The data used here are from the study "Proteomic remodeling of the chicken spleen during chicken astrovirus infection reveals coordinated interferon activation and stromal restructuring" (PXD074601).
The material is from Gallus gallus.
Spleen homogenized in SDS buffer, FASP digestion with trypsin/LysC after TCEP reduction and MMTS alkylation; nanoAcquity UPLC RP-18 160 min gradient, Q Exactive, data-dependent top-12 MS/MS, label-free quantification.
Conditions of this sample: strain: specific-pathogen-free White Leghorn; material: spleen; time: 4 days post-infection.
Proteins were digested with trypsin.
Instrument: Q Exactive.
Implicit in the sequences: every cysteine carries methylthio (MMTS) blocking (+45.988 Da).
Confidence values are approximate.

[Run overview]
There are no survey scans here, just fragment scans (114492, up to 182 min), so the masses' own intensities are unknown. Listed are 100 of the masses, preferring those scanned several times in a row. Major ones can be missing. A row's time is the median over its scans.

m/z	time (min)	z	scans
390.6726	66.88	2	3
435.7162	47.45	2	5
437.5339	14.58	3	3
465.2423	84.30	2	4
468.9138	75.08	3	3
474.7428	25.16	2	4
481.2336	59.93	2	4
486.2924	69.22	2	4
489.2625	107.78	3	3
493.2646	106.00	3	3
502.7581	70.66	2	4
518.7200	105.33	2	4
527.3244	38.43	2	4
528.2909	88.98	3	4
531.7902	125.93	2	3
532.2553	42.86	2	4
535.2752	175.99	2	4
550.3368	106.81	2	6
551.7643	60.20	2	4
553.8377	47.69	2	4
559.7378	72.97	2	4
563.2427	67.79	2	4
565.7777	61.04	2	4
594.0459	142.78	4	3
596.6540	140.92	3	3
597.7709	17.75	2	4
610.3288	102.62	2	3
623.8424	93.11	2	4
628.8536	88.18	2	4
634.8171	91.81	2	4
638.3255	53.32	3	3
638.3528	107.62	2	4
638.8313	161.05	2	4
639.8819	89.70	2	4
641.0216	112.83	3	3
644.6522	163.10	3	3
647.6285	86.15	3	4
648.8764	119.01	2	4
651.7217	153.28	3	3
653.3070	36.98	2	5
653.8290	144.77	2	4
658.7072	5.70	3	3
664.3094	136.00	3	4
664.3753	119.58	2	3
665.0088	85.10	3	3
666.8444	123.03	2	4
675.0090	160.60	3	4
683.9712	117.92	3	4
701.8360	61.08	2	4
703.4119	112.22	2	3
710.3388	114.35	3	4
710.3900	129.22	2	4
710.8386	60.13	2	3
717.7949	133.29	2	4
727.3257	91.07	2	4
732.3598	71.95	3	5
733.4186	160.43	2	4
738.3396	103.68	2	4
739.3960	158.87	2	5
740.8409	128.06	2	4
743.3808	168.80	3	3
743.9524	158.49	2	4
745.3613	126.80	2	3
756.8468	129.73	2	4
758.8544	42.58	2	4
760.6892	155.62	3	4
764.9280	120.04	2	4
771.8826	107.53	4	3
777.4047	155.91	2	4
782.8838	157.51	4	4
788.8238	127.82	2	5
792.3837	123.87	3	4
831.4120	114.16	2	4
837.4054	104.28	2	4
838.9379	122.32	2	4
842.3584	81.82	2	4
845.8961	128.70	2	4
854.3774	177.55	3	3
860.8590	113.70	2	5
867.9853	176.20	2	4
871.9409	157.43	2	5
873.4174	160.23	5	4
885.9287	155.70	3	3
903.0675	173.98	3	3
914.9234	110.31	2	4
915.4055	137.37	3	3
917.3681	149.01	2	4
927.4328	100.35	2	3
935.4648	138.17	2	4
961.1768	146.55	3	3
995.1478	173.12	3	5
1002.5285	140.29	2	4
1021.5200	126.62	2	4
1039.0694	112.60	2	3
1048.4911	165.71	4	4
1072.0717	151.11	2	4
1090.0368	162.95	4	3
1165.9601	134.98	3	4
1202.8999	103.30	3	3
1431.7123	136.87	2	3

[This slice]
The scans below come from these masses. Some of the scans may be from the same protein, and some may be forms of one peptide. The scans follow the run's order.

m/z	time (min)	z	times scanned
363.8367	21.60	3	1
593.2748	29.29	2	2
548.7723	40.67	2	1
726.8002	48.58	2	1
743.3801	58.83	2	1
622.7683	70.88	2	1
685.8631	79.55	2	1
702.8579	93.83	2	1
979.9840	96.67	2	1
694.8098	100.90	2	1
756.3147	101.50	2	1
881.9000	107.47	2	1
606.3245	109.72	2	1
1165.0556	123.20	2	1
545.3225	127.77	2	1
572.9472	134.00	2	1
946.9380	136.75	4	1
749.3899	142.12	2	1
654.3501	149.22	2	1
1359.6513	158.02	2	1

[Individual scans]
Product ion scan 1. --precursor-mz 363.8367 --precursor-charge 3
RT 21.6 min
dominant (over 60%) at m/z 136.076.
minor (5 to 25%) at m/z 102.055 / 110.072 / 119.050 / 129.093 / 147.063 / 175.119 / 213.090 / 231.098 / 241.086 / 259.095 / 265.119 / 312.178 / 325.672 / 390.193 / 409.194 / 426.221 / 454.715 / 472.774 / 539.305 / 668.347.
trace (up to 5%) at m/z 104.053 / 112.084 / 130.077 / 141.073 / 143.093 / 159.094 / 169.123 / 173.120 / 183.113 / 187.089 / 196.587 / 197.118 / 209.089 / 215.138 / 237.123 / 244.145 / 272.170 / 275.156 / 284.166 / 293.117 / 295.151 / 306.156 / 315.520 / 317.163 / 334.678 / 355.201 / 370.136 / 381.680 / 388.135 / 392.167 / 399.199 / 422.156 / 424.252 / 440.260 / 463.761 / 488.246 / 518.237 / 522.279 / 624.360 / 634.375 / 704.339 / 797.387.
Interpretation: YEEEINHR (0.99)
Fragment annotation: 102.055 (immonium E); 110.072 (immonium H); 136.076 (immonium Y); 175.119 (y1); 265.119 (a2); 295.151 (y2-NH3); 312.178 (y2); 325.672 (y5-H2O²⁺); 334.678 (y5²⁺); 388.135 (internal EEE); 390.193 (y6-H2O²⁺); 399.199 (y6²⁺); 409.194 (y3-NH3); 422.156 (b3); 426.221 (y3); 454.715 (y7-H2O²⁺); 522.279 (y4-NH3); 539.305 (y4); 668.347 (y5); 797.387 (y6)

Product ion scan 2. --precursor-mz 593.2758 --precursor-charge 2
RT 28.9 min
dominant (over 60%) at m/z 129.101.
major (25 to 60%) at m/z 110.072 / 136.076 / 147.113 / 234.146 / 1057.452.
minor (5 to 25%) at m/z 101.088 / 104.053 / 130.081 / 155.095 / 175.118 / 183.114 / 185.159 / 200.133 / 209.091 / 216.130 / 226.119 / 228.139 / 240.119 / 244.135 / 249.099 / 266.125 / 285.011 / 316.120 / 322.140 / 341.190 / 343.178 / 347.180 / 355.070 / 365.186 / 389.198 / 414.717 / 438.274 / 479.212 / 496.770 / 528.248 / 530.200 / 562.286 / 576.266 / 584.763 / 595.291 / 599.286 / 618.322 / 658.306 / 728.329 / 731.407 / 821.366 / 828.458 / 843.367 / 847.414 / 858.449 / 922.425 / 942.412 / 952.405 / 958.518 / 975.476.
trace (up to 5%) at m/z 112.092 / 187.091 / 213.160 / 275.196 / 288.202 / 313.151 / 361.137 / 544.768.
Interpretation: KDVDEAYMSK (0.99)
Fragment annotation: 104.053 (immonium M); 129.101 (y1-H2O); 136.076 (immonium Y); 147.113 (y1); 226.119 (b2-H2O); 234.146 (y2); 347.180 (y3-H2O); 365.186 (y3); 528.248 (y4); 584.763 (parent-NH3²⁺); 599.286 (y5); 658.306 (b6); 728.329 (y6); 821.366 (b7); 952.405 (b8); 1057.452 (y9)

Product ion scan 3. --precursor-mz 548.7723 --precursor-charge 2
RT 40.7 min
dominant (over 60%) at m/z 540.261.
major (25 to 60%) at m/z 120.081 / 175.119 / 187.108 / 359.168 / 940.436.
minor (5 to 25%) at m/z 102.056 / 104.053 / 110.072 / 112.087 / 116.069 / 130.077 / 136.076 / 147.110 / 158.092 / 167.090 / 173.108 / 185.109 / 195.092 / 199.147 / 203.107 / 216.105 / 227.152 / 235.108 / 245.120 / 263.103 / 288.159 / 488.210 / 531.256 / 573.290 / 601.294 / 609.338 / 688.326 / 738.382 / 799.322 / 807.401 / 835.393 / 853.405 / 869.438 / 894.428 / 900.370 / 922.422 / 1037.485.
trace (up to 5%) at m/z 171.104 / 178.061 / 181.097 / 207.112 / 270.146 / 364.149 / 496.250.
Interpretation: RSDELSFSR (0.99)
Fragment annotation: 102.056 (immonium E); 112.087 (immonium R-NH3); 120.081 (immonium F); 158.092 (y1-NH3); 175.119 (y1); 207.112 (internal SF-CO); 235.108 (internal SF); 359.168 (b3); 488.210 (b4); 496.250 (y4); 540.261 (parent-NH3²⁺); 601.294 (b5); 609.338 (y5); 688.326 (b6); 738.382 (y6); 807.401 (a7); 835.393 (b7); 853.405 (y7); 894.428 (a8); 922.422 (b8); 940.436 (y8)

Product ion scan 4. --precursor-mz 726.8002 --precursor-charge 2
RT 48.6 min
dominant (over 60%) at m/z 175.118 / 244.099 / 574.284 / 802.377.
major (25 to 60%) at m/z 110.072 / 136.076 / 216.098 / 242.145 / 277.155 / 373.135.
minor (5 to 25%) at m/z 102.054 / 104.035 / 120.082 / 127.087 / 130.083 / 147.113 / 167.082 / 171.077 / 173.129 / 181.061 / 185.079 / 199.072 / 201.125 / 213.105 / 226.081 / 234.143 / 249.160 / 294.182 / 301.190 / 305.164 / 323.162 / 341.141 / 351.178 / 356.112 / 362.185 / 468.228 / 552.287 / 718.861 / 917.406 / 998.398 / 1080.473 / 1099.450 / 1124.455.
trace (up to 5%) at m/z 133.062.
Interpretation: NEEYDPMPNESK (0.99)
Fragment annotation: 102.054 (immonium E); 136.076 (immonium Y); 147.113 (y1); 216.098 (a2); 226.081 (b2-H2O); 234.143 (y2); 356.112 (b3-NH3); 373.135 (b3); 574.284 (y5); 802.377 (y7); 917.406 (y8); 1080.473 (y9)

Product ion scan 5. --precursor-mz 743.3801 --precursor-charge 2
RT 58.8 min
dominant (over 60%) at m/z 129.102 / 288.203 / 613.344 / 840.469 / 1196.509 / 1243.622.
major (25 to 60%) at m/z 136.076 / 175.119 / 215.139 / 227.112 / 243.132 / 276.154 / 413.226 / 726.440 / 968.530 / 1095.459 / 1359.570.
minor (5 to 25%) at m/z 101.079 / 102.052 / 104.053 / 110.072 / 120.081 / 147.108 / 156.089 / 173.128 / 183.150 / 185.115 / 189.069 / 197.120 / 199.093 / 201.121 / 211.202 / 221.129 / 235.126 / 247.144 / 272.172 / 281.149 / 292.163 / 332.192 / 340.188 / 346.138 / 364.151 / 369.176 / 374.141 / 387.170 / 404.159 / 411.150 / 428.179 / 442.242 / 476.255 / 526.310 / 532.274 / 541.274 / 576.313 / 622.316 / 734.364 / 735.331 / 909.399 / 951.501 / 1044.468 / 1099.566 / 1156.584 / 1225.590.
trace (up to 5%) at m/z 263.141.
Interpretation: LESGMQNLSIHTR (0.99)
Fragment annotation: 104.053 (immonium M); 110.072 (immonium H); 175.119 (y1); 189.069 (internal GM); 215.139 (a2); 243.132 (b2); 369.176 (b4-H2O); 404.159 (internal SGMQ); 413.226 (y3); 476.255 (y8-NH3²⁺); 526.310 (y4); 613.344 (y5); 622.316 (y11²⁺); 734.364 (parent-H2O²⁺); 840.469 (y7); 951.501 (y8-NH3); 968.530 (y8); 1099.566 (y9); 1156.584 (y10); 1243.622 (y11)
Probable second peptide in the scan: KYTGEDFDEDLR (2+), giving 288.203 (y2); 292.163 (b2); 532.274 (y4); 909.399 (y7); 1095.459 (y9); 1196.509 (y10); 1359.570 (y11)

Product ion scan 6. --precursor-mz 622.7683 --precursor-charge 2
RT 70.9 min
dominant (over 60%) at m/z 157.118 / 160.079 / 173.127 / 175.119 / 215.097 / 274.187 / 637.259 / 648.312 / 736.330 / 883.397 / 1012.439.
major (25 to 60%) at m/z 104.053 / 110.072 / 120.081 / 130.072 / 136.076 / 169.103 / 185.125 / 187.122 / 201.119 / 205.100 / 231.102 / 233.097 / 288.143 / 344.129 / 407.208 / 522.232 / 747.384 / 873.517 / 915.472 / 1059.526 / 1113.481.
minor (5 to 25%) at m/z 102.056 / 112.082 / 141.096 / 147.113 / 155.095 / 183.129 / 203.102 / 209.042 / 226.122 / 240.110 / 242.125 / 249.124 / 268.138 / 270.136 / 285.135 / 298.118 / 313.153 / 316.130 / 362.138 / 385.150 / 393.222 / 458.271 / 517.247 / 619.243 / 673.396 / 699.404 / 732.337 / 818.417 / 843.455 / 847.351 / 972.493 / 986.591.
Interpretation: MTEFVDDTMR (0.99)
Fragment annotation: 102.056 (immonium E); 104.053 (immonium M); 120.081 (immonium F); 175.119 (y1); 205.100 (a2); 233.097 (b2); 344.129 (b3-H2O); 362.138 (b3); 407.208 (y3); 522.232 (y4); 619.243 (y5-H2O); 637.259 (y5); 736.330 (y6); 883.397 (y7); 1012.439 (y8); 1113.481 (y9)

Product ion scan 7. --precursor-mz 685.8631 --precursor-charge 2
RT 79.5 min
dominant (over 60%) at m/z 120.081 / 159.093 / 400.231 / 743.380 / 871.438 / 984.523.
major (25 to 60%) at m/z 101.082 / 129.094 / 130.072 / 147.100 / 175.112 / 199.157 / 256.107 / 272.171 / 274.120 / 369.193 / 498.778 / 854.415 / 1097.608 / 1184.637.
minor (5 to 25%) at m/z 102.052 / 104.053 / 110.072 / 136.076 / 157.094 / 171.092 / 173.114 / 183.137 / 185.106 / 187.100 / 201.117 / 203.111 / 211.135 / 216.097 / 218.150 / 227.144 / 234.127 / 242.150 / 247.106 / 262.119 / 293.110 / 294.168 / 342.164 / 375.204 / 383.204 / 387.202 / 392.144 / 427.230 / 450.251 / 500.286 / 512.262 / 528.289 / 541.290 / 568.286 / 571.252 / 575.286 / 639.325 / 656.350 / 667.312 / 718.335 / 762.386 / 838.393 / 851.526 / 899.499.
Interpretation: WSLLQSQQPQR (0.99)
Fragment annotation: 159.093 (immonium W); 216.097 (internal QS); 242.150 (internal LQ); 256.107 (b2-H2O); 274.120 (b2); 369.193 (b3-H2O); 383.204 (y3-NH3); 387.202 (b3); 400.231 (y3); 500.286 (b4); 528.289 (y4); 639.325 (y5-NH3); 656.350 (y5); 743.380 (y6); 854.415 (y7-NH3); 871.438 (y7); 984.523 (y8); 1097.608 (y9); 1184.637 (y10)

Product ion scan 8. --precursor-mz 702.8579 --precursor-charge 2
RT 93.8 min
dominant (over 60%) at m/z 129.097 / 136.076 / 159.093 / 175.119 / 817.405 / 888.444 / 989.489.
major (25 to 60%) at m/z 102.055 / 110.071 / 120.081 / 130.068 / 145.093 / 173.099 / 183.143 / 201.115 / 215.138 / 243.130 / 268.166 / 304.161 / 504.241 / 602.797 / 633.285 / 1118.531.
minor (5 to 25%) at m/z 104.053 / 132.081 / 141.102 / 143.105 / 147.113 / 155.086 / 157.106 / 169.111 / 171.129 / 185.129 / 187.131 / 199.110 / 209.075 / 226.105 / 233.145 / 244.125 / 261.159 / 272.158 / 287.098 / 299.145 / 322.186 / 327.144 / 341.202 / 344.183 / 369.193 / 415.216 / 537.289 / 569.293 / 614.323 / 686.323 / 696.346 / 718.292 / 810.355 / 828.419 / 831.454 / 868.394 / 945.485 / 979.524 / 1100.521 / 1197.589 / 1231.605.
Interpretation: ATLETAIAEAEER isolated at M+1 (0.99)
Fragment annotation: 102.055 (immonium E); 157.106 (y1-H2O); 175.119 (y1); 268.166 (b3-H2O); 304.161 (y2); 344.183 (internal TLE); 415.216 (b4); 504.241 (y4); 569.293 (b6-H2O); 633.285 (y5); 817.405 (y7); 888.444 (y8); 989.489 (y9); 1100.521 (y10-H2O); 1118.531 (y10); 1231.605 (y11)

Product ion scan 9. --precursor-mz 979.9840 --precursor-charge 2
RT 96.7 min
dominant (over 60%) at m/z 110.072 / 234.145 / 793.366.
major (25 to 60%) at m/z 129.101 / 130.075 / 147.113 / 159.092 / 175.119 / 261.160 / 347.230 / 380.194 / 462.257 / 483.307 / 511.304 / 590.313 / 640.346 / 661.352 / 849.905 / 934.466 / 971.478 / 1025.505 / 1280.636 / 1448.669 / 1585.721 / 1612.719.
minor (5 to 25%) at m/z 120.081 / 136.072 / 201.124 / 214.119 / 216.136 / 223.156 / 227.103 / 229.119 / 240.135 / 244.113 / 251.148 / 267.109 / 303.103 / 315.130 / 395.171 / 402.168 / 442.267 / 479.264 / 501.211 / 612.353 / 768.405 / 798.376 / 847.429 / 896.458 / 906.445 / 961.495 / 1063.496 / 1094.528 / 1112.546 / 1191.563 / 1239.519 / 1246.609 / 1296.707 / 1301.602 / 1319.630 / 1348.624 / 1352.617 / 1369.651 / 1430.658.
Interpretation: FLLHEQQESWAQDLSK (0.99)
Fragment annotation: 110.072 (immonium H); 120.081 (immonium F); 129.101 (y1-H2O); 147.113 (y1); 159.092 (immonium W); 201.124 (internal LS); 216.136 (y2-H2O); 229.119 (internal DL); 234.145 (y2); 261.160 (b2); 267.109 (internal HE); 315.130 (internal AQD); 347.230 (y3); 380.194 (internal LHE); 462.257 (y4); 483.307 (a4); 501.211 (internal WAQD); 511.304 (b4); 590.313 (y5); 612.353 (a5); 640.346 (b5); 661.352 (y6); 768.405 (b6); 793.366 (y13²⁺); 847.429 (y7); 849.905 (y14²⁺); 896.458 (b7); 906.445 (y15²⁺); 934.466 (y8); 971.478 (parent-NH3²⁺); 1025.505 (b8); 1063.496 (y9); 1094.528 (b9-H2O); 1112.546 (b9); 1191.563 (y10); 1301.602 (y11-H2O); 1319.630 (y11); 1352.617 (b11-NH3); 1369.651 (b11); 1430.658 (y12-H2O); 1448.669 (y12); 1585.721 (y13); 1612.719 (b13)

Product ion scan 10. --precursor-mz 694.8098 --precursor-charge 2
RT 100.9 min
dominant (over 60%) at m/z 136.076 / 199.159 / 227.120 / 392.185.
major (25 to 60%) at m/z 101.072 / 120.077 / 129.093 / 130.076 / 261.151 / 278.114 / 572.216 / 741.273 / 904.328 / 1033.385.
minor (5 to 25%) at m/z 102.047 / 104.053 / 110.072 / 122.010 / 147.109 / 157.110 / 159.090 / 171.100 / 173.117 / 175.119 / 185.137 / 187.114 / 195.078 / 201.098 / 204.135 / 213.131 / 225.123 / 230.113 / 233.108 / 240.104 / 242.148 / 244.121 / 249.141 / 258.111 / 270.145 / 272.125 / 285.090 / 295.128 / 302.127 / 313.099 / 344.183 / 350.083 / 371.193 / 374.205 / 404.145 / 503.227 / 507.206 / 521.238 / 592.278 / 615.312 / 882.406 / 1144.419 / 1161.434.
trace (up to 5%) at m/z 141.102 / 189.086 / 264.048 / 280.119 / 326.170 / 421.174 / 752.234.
Interpretation: LLQEYCAEMGGK isolated at M+1 (0.99)
Fragment annotation: 101.072 (immonium Q); 104.053 (immonium M); 136.076 (immonium Y); 204.135 (y2); 261.151 (y3); 350.083 (internal CAE); 371.193 (internal LQE); 421.174 (internal QEY); 503.227 (y5-H2O); 521.238 (y5); 572.216 (y10-H2O²⁺); 592.278 (y6); 741.273 (y7); 904.328 (y8); 1033.385 (y9); 1144.419 (y10-NH3); 1161.434 (y10)

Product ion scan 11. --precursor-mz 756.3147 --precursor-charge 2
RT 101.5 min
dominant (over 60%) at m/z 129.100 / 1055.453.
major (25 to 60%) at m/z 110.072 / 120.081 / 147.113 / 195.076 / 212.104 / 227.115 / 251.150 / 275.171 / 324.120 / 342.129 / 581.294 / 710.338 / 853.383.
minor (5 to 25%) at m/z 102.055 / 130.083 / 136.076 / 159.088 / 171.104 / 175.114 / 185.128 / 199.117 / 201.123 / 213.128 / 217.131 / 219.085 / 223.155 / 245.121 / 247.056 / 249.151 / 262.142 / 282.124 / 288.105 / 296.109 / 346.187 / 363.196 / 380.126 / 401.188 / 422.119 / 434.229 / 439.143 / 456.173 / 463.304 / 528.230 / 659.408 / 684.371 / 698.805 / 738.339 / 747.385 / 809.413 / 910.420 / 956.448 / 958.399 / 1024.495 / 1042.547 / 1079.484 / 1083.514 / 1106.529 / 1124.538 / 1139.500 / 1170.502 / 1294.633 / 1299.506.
Interpretation: NPEDPCVEFATDK isolated at M+1 (0.99)
Fragment annotation: 102.055 (immonium E); 120.081 (immonium F); 147.113 (y1); 195.076 (b2-NH3); 212.104 (b2); 262.142 (y2); 324.120 (b3-NH3); 342.129 (internal PED); 434.229 (y4); 439.143 (b4-NH3); 456.173 (b4); 528.230 (y9²⁺); 581.294 (y5); 698.805 (y12²⁺); 710.338 (y6); 809.413 (y7); 958.399 (y8); 1055.453 (y9); 1170.502 (y10); 1299.506 (y11)

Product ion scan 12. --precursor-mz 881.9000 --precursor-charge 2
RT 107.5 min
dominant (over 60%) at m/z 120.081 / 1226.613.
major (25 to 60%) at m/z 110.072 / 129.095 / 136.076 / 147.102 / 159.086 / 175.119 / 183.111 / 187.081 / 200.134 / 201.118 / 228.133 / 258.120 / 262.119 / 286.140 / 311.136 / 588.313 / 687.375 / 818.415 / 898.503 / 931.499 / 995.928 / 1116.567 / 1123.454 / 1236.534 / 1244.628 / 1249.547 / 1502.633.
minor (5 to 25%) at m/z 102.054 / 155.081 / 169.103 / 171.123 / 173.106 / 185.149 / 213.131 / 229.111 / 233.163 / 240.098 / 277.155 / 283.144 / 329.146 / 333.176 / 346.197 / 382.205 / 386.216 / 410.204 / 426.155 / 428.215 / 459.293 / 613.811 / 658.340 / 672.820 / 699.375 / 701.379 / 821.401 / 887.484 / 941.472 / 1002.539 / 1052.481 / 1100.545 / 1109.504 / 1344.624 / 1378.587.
Interpretation: GEVVECDSPDNLLQAK (0.65)
Fragment annotation: 102.054 (immonium E); 286.140 (b3); 459.293 (y4); 898.503 (y8); 1100.545 (y10); 1249.547 (y11); 1378.587 (y12)

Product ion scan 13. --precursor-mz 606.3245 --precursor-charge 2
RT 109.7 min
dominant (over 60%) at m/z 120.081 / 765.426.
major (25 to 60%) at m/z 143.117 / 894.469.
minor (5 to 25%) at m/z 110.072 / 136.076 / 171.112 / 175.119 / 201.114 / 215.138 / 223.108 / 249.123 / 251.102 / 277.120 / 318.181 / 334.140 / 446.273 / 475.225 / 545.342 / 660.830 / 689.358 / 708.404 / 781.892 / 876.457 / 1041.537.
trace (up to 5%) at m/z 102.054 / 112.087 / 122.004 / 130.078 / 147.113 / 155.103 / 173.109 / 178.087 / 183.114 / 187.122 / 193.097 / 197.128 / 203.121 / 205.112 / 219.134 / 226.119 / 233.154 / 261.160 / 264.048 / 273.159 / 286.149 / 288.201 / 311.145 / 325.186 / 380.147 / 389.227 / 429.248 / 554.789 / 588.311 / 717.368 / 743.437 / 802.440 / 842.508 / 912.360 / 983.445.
Interpretation: GLFEGYVGTLR (0.99)
Fragment annotation: 102.054 (immonium E); 112.087 (immonium R-NH3); 120.081 (immonium F); 136.076 (immonium Y); 143.117 (a2); 171.112 (b2); 175.119 (y1); 197.128 (internal TL-H2O); 215.138 (internal TL); 249.123 (internal FE-CO); 261.160 (internal LF); 277.120 (internal FE); 288.201 (y2); 318.181 (b3); 334.140 (internal FEG); 429.248 (y4-NH3); 446.273 (y4); 545.342 (y5); 708.404 (y6); 765.426 (y7); 876.457 (y8-H2O); 894.469 (y8); 1041.537 (y9)

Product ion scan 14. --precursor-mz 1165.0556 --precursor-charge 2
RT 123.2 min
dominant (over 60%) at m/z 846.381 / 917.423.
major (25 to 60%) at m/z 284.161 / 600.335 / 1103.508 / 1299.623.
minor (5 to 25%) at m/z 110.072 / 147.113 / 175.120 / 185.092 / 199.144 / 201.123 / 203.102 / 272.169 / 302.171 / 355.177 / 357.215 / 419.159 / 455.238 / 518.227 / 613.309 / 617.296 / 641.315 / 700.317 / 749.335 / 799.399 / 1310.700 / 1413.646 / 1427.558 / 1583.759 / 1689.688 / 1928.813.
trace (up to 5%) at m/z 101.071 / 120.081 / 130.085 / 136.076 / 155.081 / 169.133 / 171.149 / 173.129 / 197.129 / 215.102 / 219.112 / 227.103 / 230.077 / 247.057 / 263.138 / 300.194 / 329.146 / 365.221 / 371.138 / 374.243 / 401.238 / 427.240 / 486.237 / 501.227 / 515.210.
Interpretation: TTVVNDN[+0.9840]GLNPVWAPCPEQVK isolated at M+1 (0.70) or TTVVN[+0.9840]DNGLNPVWAPCPEQVK isolated at M+1 (0.20)
Fragment annotation for the first candidate: 101.071 (immonium Q); 130.085 (y1-NH3); 147.113 (y1); 169.133 (internal PV-CO); 171.149 (internal VV-CO); 173.129 (internal TV-CO); 185.092 (b2-H2O); 197.129 (internal PV); 199.144 (internal VV); 201.123 (internal TV); 203.102 (b2); 227.103 (internal PE); 230.077 (internal ND); 247.057 (internal PC); 284.161 (b3-H2O); 300.194 (internal TVV); 302.171 (b3); 329.146 (internal VND); 355.177 (internal WAP); 357.215 (y3-NH3); 374.243 (y3); 401.238 (b4); 600.335 (y5); 641.315 (y11-H2O²⁺); 749.335 (y6); 846.381 (y7); 917.423 (y8); 1103.508 (y9); 1299.623 (y11); 1413.646 (y12); 1583.759 (y14)

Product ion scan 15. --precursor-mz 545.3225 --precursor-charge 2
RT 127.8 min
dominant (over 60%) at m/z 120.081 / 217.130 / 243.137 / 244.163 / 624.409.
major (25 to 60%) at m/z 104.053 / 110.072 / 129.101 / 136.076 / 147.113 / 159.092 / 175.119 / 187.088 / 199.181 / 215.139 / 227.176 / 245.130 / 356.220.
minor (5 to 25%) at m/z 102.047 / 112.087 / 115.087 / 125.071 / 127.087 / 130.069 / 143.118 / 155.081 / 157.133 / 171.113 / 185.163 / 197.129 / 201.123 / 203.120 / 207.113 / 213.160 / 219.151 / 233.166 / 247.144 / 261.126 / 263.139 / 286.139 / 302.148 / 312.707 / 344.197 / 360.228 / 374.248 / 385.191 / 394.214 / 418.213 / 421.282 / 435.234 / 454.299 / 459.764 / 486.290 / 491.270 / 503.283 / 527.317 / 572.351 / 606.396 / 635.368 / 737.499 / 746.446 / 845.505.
Interpretation: PFVFILEPK (0.98)
Fragment annotation: 120.081 (immonium F); 129.101 (y1-H2O); 147.113 (y1); 217.130 (a2); 244.163 (y2); 245.130 (b2); 344.197 (b3); 356.220 (internal ILE); 360.228 (internal VFI); 394.214 (internal FVF); 486.290 (y4); 491.270 (b4); 503.283 (internal FILE); 746.446 (y6); 845.505 (y7)

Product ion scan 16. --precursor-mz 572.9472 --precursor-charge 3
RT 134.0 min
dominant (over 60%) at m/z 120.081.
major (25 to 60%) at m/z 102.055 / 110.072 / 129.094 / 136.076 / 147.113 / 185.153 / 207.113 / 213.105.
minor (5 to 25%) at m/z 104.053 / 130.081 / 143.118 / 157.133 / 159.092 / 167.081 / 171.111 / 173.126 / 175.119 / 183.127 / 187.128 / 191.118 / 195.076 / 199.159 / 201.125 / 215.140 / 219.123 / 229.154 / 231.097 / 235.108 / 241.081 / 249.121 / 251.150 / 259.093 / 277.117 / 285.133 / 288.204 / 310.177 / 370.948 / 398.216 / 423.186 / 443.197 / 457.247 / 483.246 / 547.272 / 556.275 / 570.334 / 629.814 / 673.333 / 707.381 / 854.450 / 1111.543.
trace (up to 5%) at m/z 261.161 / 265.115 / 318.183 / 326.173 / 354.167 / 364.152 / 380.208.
Interpretation: EELSFEQFHLFYK (0.99)
Fragment annotation: 102.055 (a1); 110.072 (immonium H); 120.081 (immonium F); 136.076 (immonium Y); 147.113 (y1); 201.125 (internal LS); 207.113 (internal SF-CO); 231.097 (a2); 235.108 (internal SF); 241.081 (b2-H2O); 251.150 (internal HL); 259.093 (b2); 261.161 (internal LF); 277.117 (internal FE); 285.133 (internal FH); 310.177 (y2); 354.167 (b3-H2O); 364.152 (internal SFE); 398.216 (internal FHL); 457.247 (y3); 483.246 (y7-NH3²⁺); 547.272 (y8-H2O²⁺); 556.275 (y8²⁺); 570.334 (y4); 629.814 (y9²⁺); 673.333 (y10²⁺); 707.381 (y5); 854.450 (y6); 1111.543 (y8)

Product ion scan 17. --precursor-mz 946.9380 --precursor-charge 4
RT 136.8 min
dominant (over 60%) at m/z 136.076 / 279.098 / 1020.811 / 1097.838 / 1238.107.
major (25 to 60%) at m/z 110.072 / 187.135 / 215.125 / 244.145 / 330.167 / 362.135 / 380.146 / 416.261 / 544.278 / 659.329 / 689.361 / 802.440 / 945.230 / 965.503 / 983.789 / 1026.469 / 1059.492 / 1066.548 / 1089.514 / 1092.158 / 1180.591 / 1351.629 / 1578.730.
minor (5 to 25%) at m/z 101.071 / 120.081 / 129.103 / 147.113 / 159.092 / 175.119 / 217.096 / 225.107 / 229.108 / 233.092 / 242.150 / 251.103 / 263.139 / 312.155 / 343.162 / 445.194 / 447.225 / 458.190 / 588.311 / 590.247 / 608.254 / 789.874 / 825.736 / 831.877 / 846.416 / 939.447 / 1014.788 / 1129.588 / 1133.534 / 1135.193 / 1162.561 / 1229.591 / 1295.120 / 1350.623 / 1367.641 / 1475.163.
Interpretation: YDTIDVQDMNNPLSHYWISSSHNTYLTGDQLR isolated at M+1 (0.85) or YDTIDVQDMN[+0.9840]NPLSHYWISSSHNTYLTGDQLR (0.05)
The 1 Da shift has two readings: isotope or deamidation.
Fragment annotation for the first candidate: 101.071 (immonium Q); 110.072 (immonium H); 136.076 (immonium Y); 159.092 (immonium W); 175.119 (y1); 242.150 (internal QL); 251.103 (a2); 279.098 (b2); 312.155 (internal DTI-H2O); 330.167 (internal DTI); 343.162 (internal DVQ); 362.135 (b3-H2O); 380.146 (b3); 416.261 (y3); 445.194 (internal DTID); 458.190 (internal DVQD); 588.311 (y5); 590.247 (b5-H2O); 608.254 (b5); 659.329 (y11²⁺); 689.361 (y6); 789.874 (y14²⁺); 802.440 (y7); 825.736 (y21³⁺); 846.416 (y15²⁺); 939.447 (y16²⁺); 965.503 (y8); 983.789 (y25³⁺); 1026.469 (y26³⁺); 1059.492 (y27³⁺); 1066.548 (y9); 1089.514 (y18²⁺); 1097.838 (y28³⁺); 1180.591 (y10); 1229.591 (y21-NH3²⁺); 1238.107 (y21²⁺); 1295.120 (y22²⁺); 1475.163 (y25²⁺); 1578.730 (y14)

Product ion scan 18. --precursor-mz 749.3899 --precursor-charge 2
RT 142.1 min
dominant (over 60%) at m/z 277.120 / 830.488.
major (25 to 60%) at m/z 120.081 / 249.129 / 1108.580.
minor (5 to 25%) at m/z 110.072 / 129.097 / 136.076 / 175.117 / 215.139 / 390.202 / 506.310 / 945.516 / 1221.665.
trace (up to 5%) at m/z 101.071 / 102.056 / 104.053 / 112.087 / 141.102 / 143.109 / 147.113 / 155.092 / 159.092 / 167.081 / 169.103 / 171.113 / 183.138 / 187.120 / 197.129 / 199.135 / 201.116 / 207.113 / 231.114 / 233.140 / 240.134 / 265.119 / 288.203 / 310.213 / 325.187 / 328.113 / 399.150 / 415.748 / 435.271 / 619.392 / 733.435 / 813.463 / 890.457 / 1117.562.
Interpretation: FEIYDPNLAFLR (0.99)
Fragment annotation: 102.056 (immonium E); 112.087 (immonium R-NH3); 120.081 (immonium F); 136.076 (immonium Y); 175.117 (y1); 277.120 (b2); 288.203 (y2); 325.187 (internal PNL); 390.202 (b3); 415.748 (y7²⁺); 435.271 (y3); 506.310 (y4); 619.392 (y5); 733.435 (y6); 813.463 (y7-NH3); 830.488 (y7); 945.516 (y8); 1108.580 (y9); 1221.665 (y10)

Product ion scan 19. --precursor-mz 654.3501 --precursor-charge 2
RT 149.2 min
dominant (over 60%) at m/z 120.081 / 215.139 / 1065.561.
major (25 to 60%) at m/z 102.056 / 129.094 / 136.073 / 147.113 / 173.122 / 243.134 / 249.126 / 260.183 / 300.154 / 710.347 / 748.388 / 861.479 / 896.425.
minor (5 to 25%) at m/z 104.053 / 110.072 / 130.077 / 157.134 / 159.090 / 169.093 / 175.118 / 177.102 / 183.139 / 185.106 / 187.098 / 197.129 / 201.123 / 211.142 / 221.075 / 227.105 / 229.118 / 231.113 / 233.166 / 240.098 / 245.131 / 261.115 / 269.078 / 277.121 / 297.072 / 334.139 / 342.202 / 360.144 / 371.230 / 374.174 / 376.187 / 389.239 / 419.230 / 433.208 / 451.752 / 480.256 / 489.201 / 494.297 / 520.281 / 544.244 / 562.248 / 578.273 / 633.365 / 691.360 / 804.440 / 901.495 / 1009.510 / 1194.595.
Interpretation: IEGFLDLMEIK (0.99)
Fragment annotation: 102.056 (immonium E); 104.053 (immonium M); 120.081 (immonium F); 147.113 (y1); 201.123 (internal LD-CO); 215.139 (a2); 229.118 (internal LD); 243.134 (b2); 245.131 (internal LM); 300.154 (b3); 334.139 (internal EGF); 342.202 (internal LDL); 371.230 (y3-H2O); 374.174 (internal LME); 376.187 (internal FLD); 389.239 (y3); 433.208 (internal GFLD); 489.201 (internal DLME); 520.281 (y4); 633.365 (y5); 748.388 (y6); 861.479 (y7); 1065.561 (y9); 1194.595 (y10)

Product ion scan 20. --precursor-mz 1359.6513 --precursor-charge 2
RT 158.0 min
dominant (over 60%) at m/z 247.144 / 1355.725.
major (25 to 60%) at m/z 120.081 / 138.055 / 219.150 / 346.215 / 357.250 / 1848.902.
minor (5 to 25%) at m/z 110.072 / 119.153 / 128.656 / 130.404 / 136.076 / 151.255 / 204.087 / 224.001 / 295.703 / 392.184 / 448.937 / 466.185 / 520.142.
Interpretation: FVVYEEDMFSDPNFLAHATFPIK isolated at M+1 (0.60)
Fragment annotation: 110.072 (immonium H); 120.081 (immonium F); 136.076 (immonium Y); 219.150 (a2); 247.144 (b2); 346.215 (b3); 357.250 (y3); 392.184 (internal VYE); 1355.725 (y12)

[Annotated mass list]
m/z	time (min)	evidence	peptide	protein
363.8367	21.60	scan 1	YEEEINHR	KRT8 (or a close relative)
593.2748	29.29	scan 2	KDVDEAYMSK	KRT8 (or a close relative)
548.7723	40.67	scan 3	RSDELSFSR	PLCG2
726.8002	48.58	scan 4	NEEYDPMPNESK	PLCG2
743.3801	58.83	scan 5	LESGMQNLSIHTR	KRT8 (or a close relative)
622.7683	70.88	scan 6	MTEFVDDTMR	PLCG2
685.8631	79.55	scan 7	WSLLQSQQPQR	KRT8 (or a close relative)
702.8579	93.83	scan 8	ATLETAIAEAEER isolated at M+1	KRT8 (or a close relative)
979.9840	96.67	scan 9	FLLHEQQESWAQDLSK	PLCG2
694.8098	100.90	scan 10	LLQEYCAEMGGK isolated at M+1	PLCG2
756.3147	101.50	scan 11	NPEDPCVEFATDK isolated at M+1	PLCG2
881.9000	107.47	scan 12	GEVVECDSPDNLLQAK (uncertain)	ABCC1, if the peptide is right
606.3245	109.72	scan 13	GLFEGYVGTLR	KRT8 (or a close relative)
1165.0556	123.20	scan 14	TTVVNDN[+0.9840]GLNPVWAPCPEQVK isolated at M+1 (uncertain)	PLCG2
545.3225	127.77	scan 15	PFVFILEPK	PLCG2
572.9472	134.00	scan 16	EELSFEQFHLFYK	PLCG2
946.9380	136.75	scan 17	YDTIDVQDMNNPLSHYWISSSHNTYLTGDQLR isolated at M+1	PLCG2
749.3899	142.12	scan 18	FEIYDPNLAFLR	PLCG2
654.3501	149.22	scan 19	IEGFLDLMEIK	PLCG2
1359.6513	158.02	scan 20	FVVYEEDMFSDPNFLAHATFPIK isolated at M+1 (uncertain)	PLCG2, if the peptide is right

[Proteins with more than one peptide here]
- Scans 1, 2, 5, 7, 8 and 13: 6 peptides of Keratin, type II cytoskeletal 8 (KRT8, A0A8V0ZQC1). These scans cover residues 125-135, 140-150, 181-188, 200-209, 331-343 and 404-416 of its 476 residues.
- Scans 3, 4, 6, 9, 10, 11, 14, 15, 16, 17, 18 and 19: 12 peptides of 1-phosphatidylinositol 4,5-bisphosphate phosphodiesterase gamma (PLCG2, A0A8V0XNI4). These scans cover residues 115-125, 248-260, 302-317, 322-331, 359-390, 600-611, 837-845, 924-945, 1098-1109 and 1154-1186 of its 1318 residues. Scan 20 may belong here too.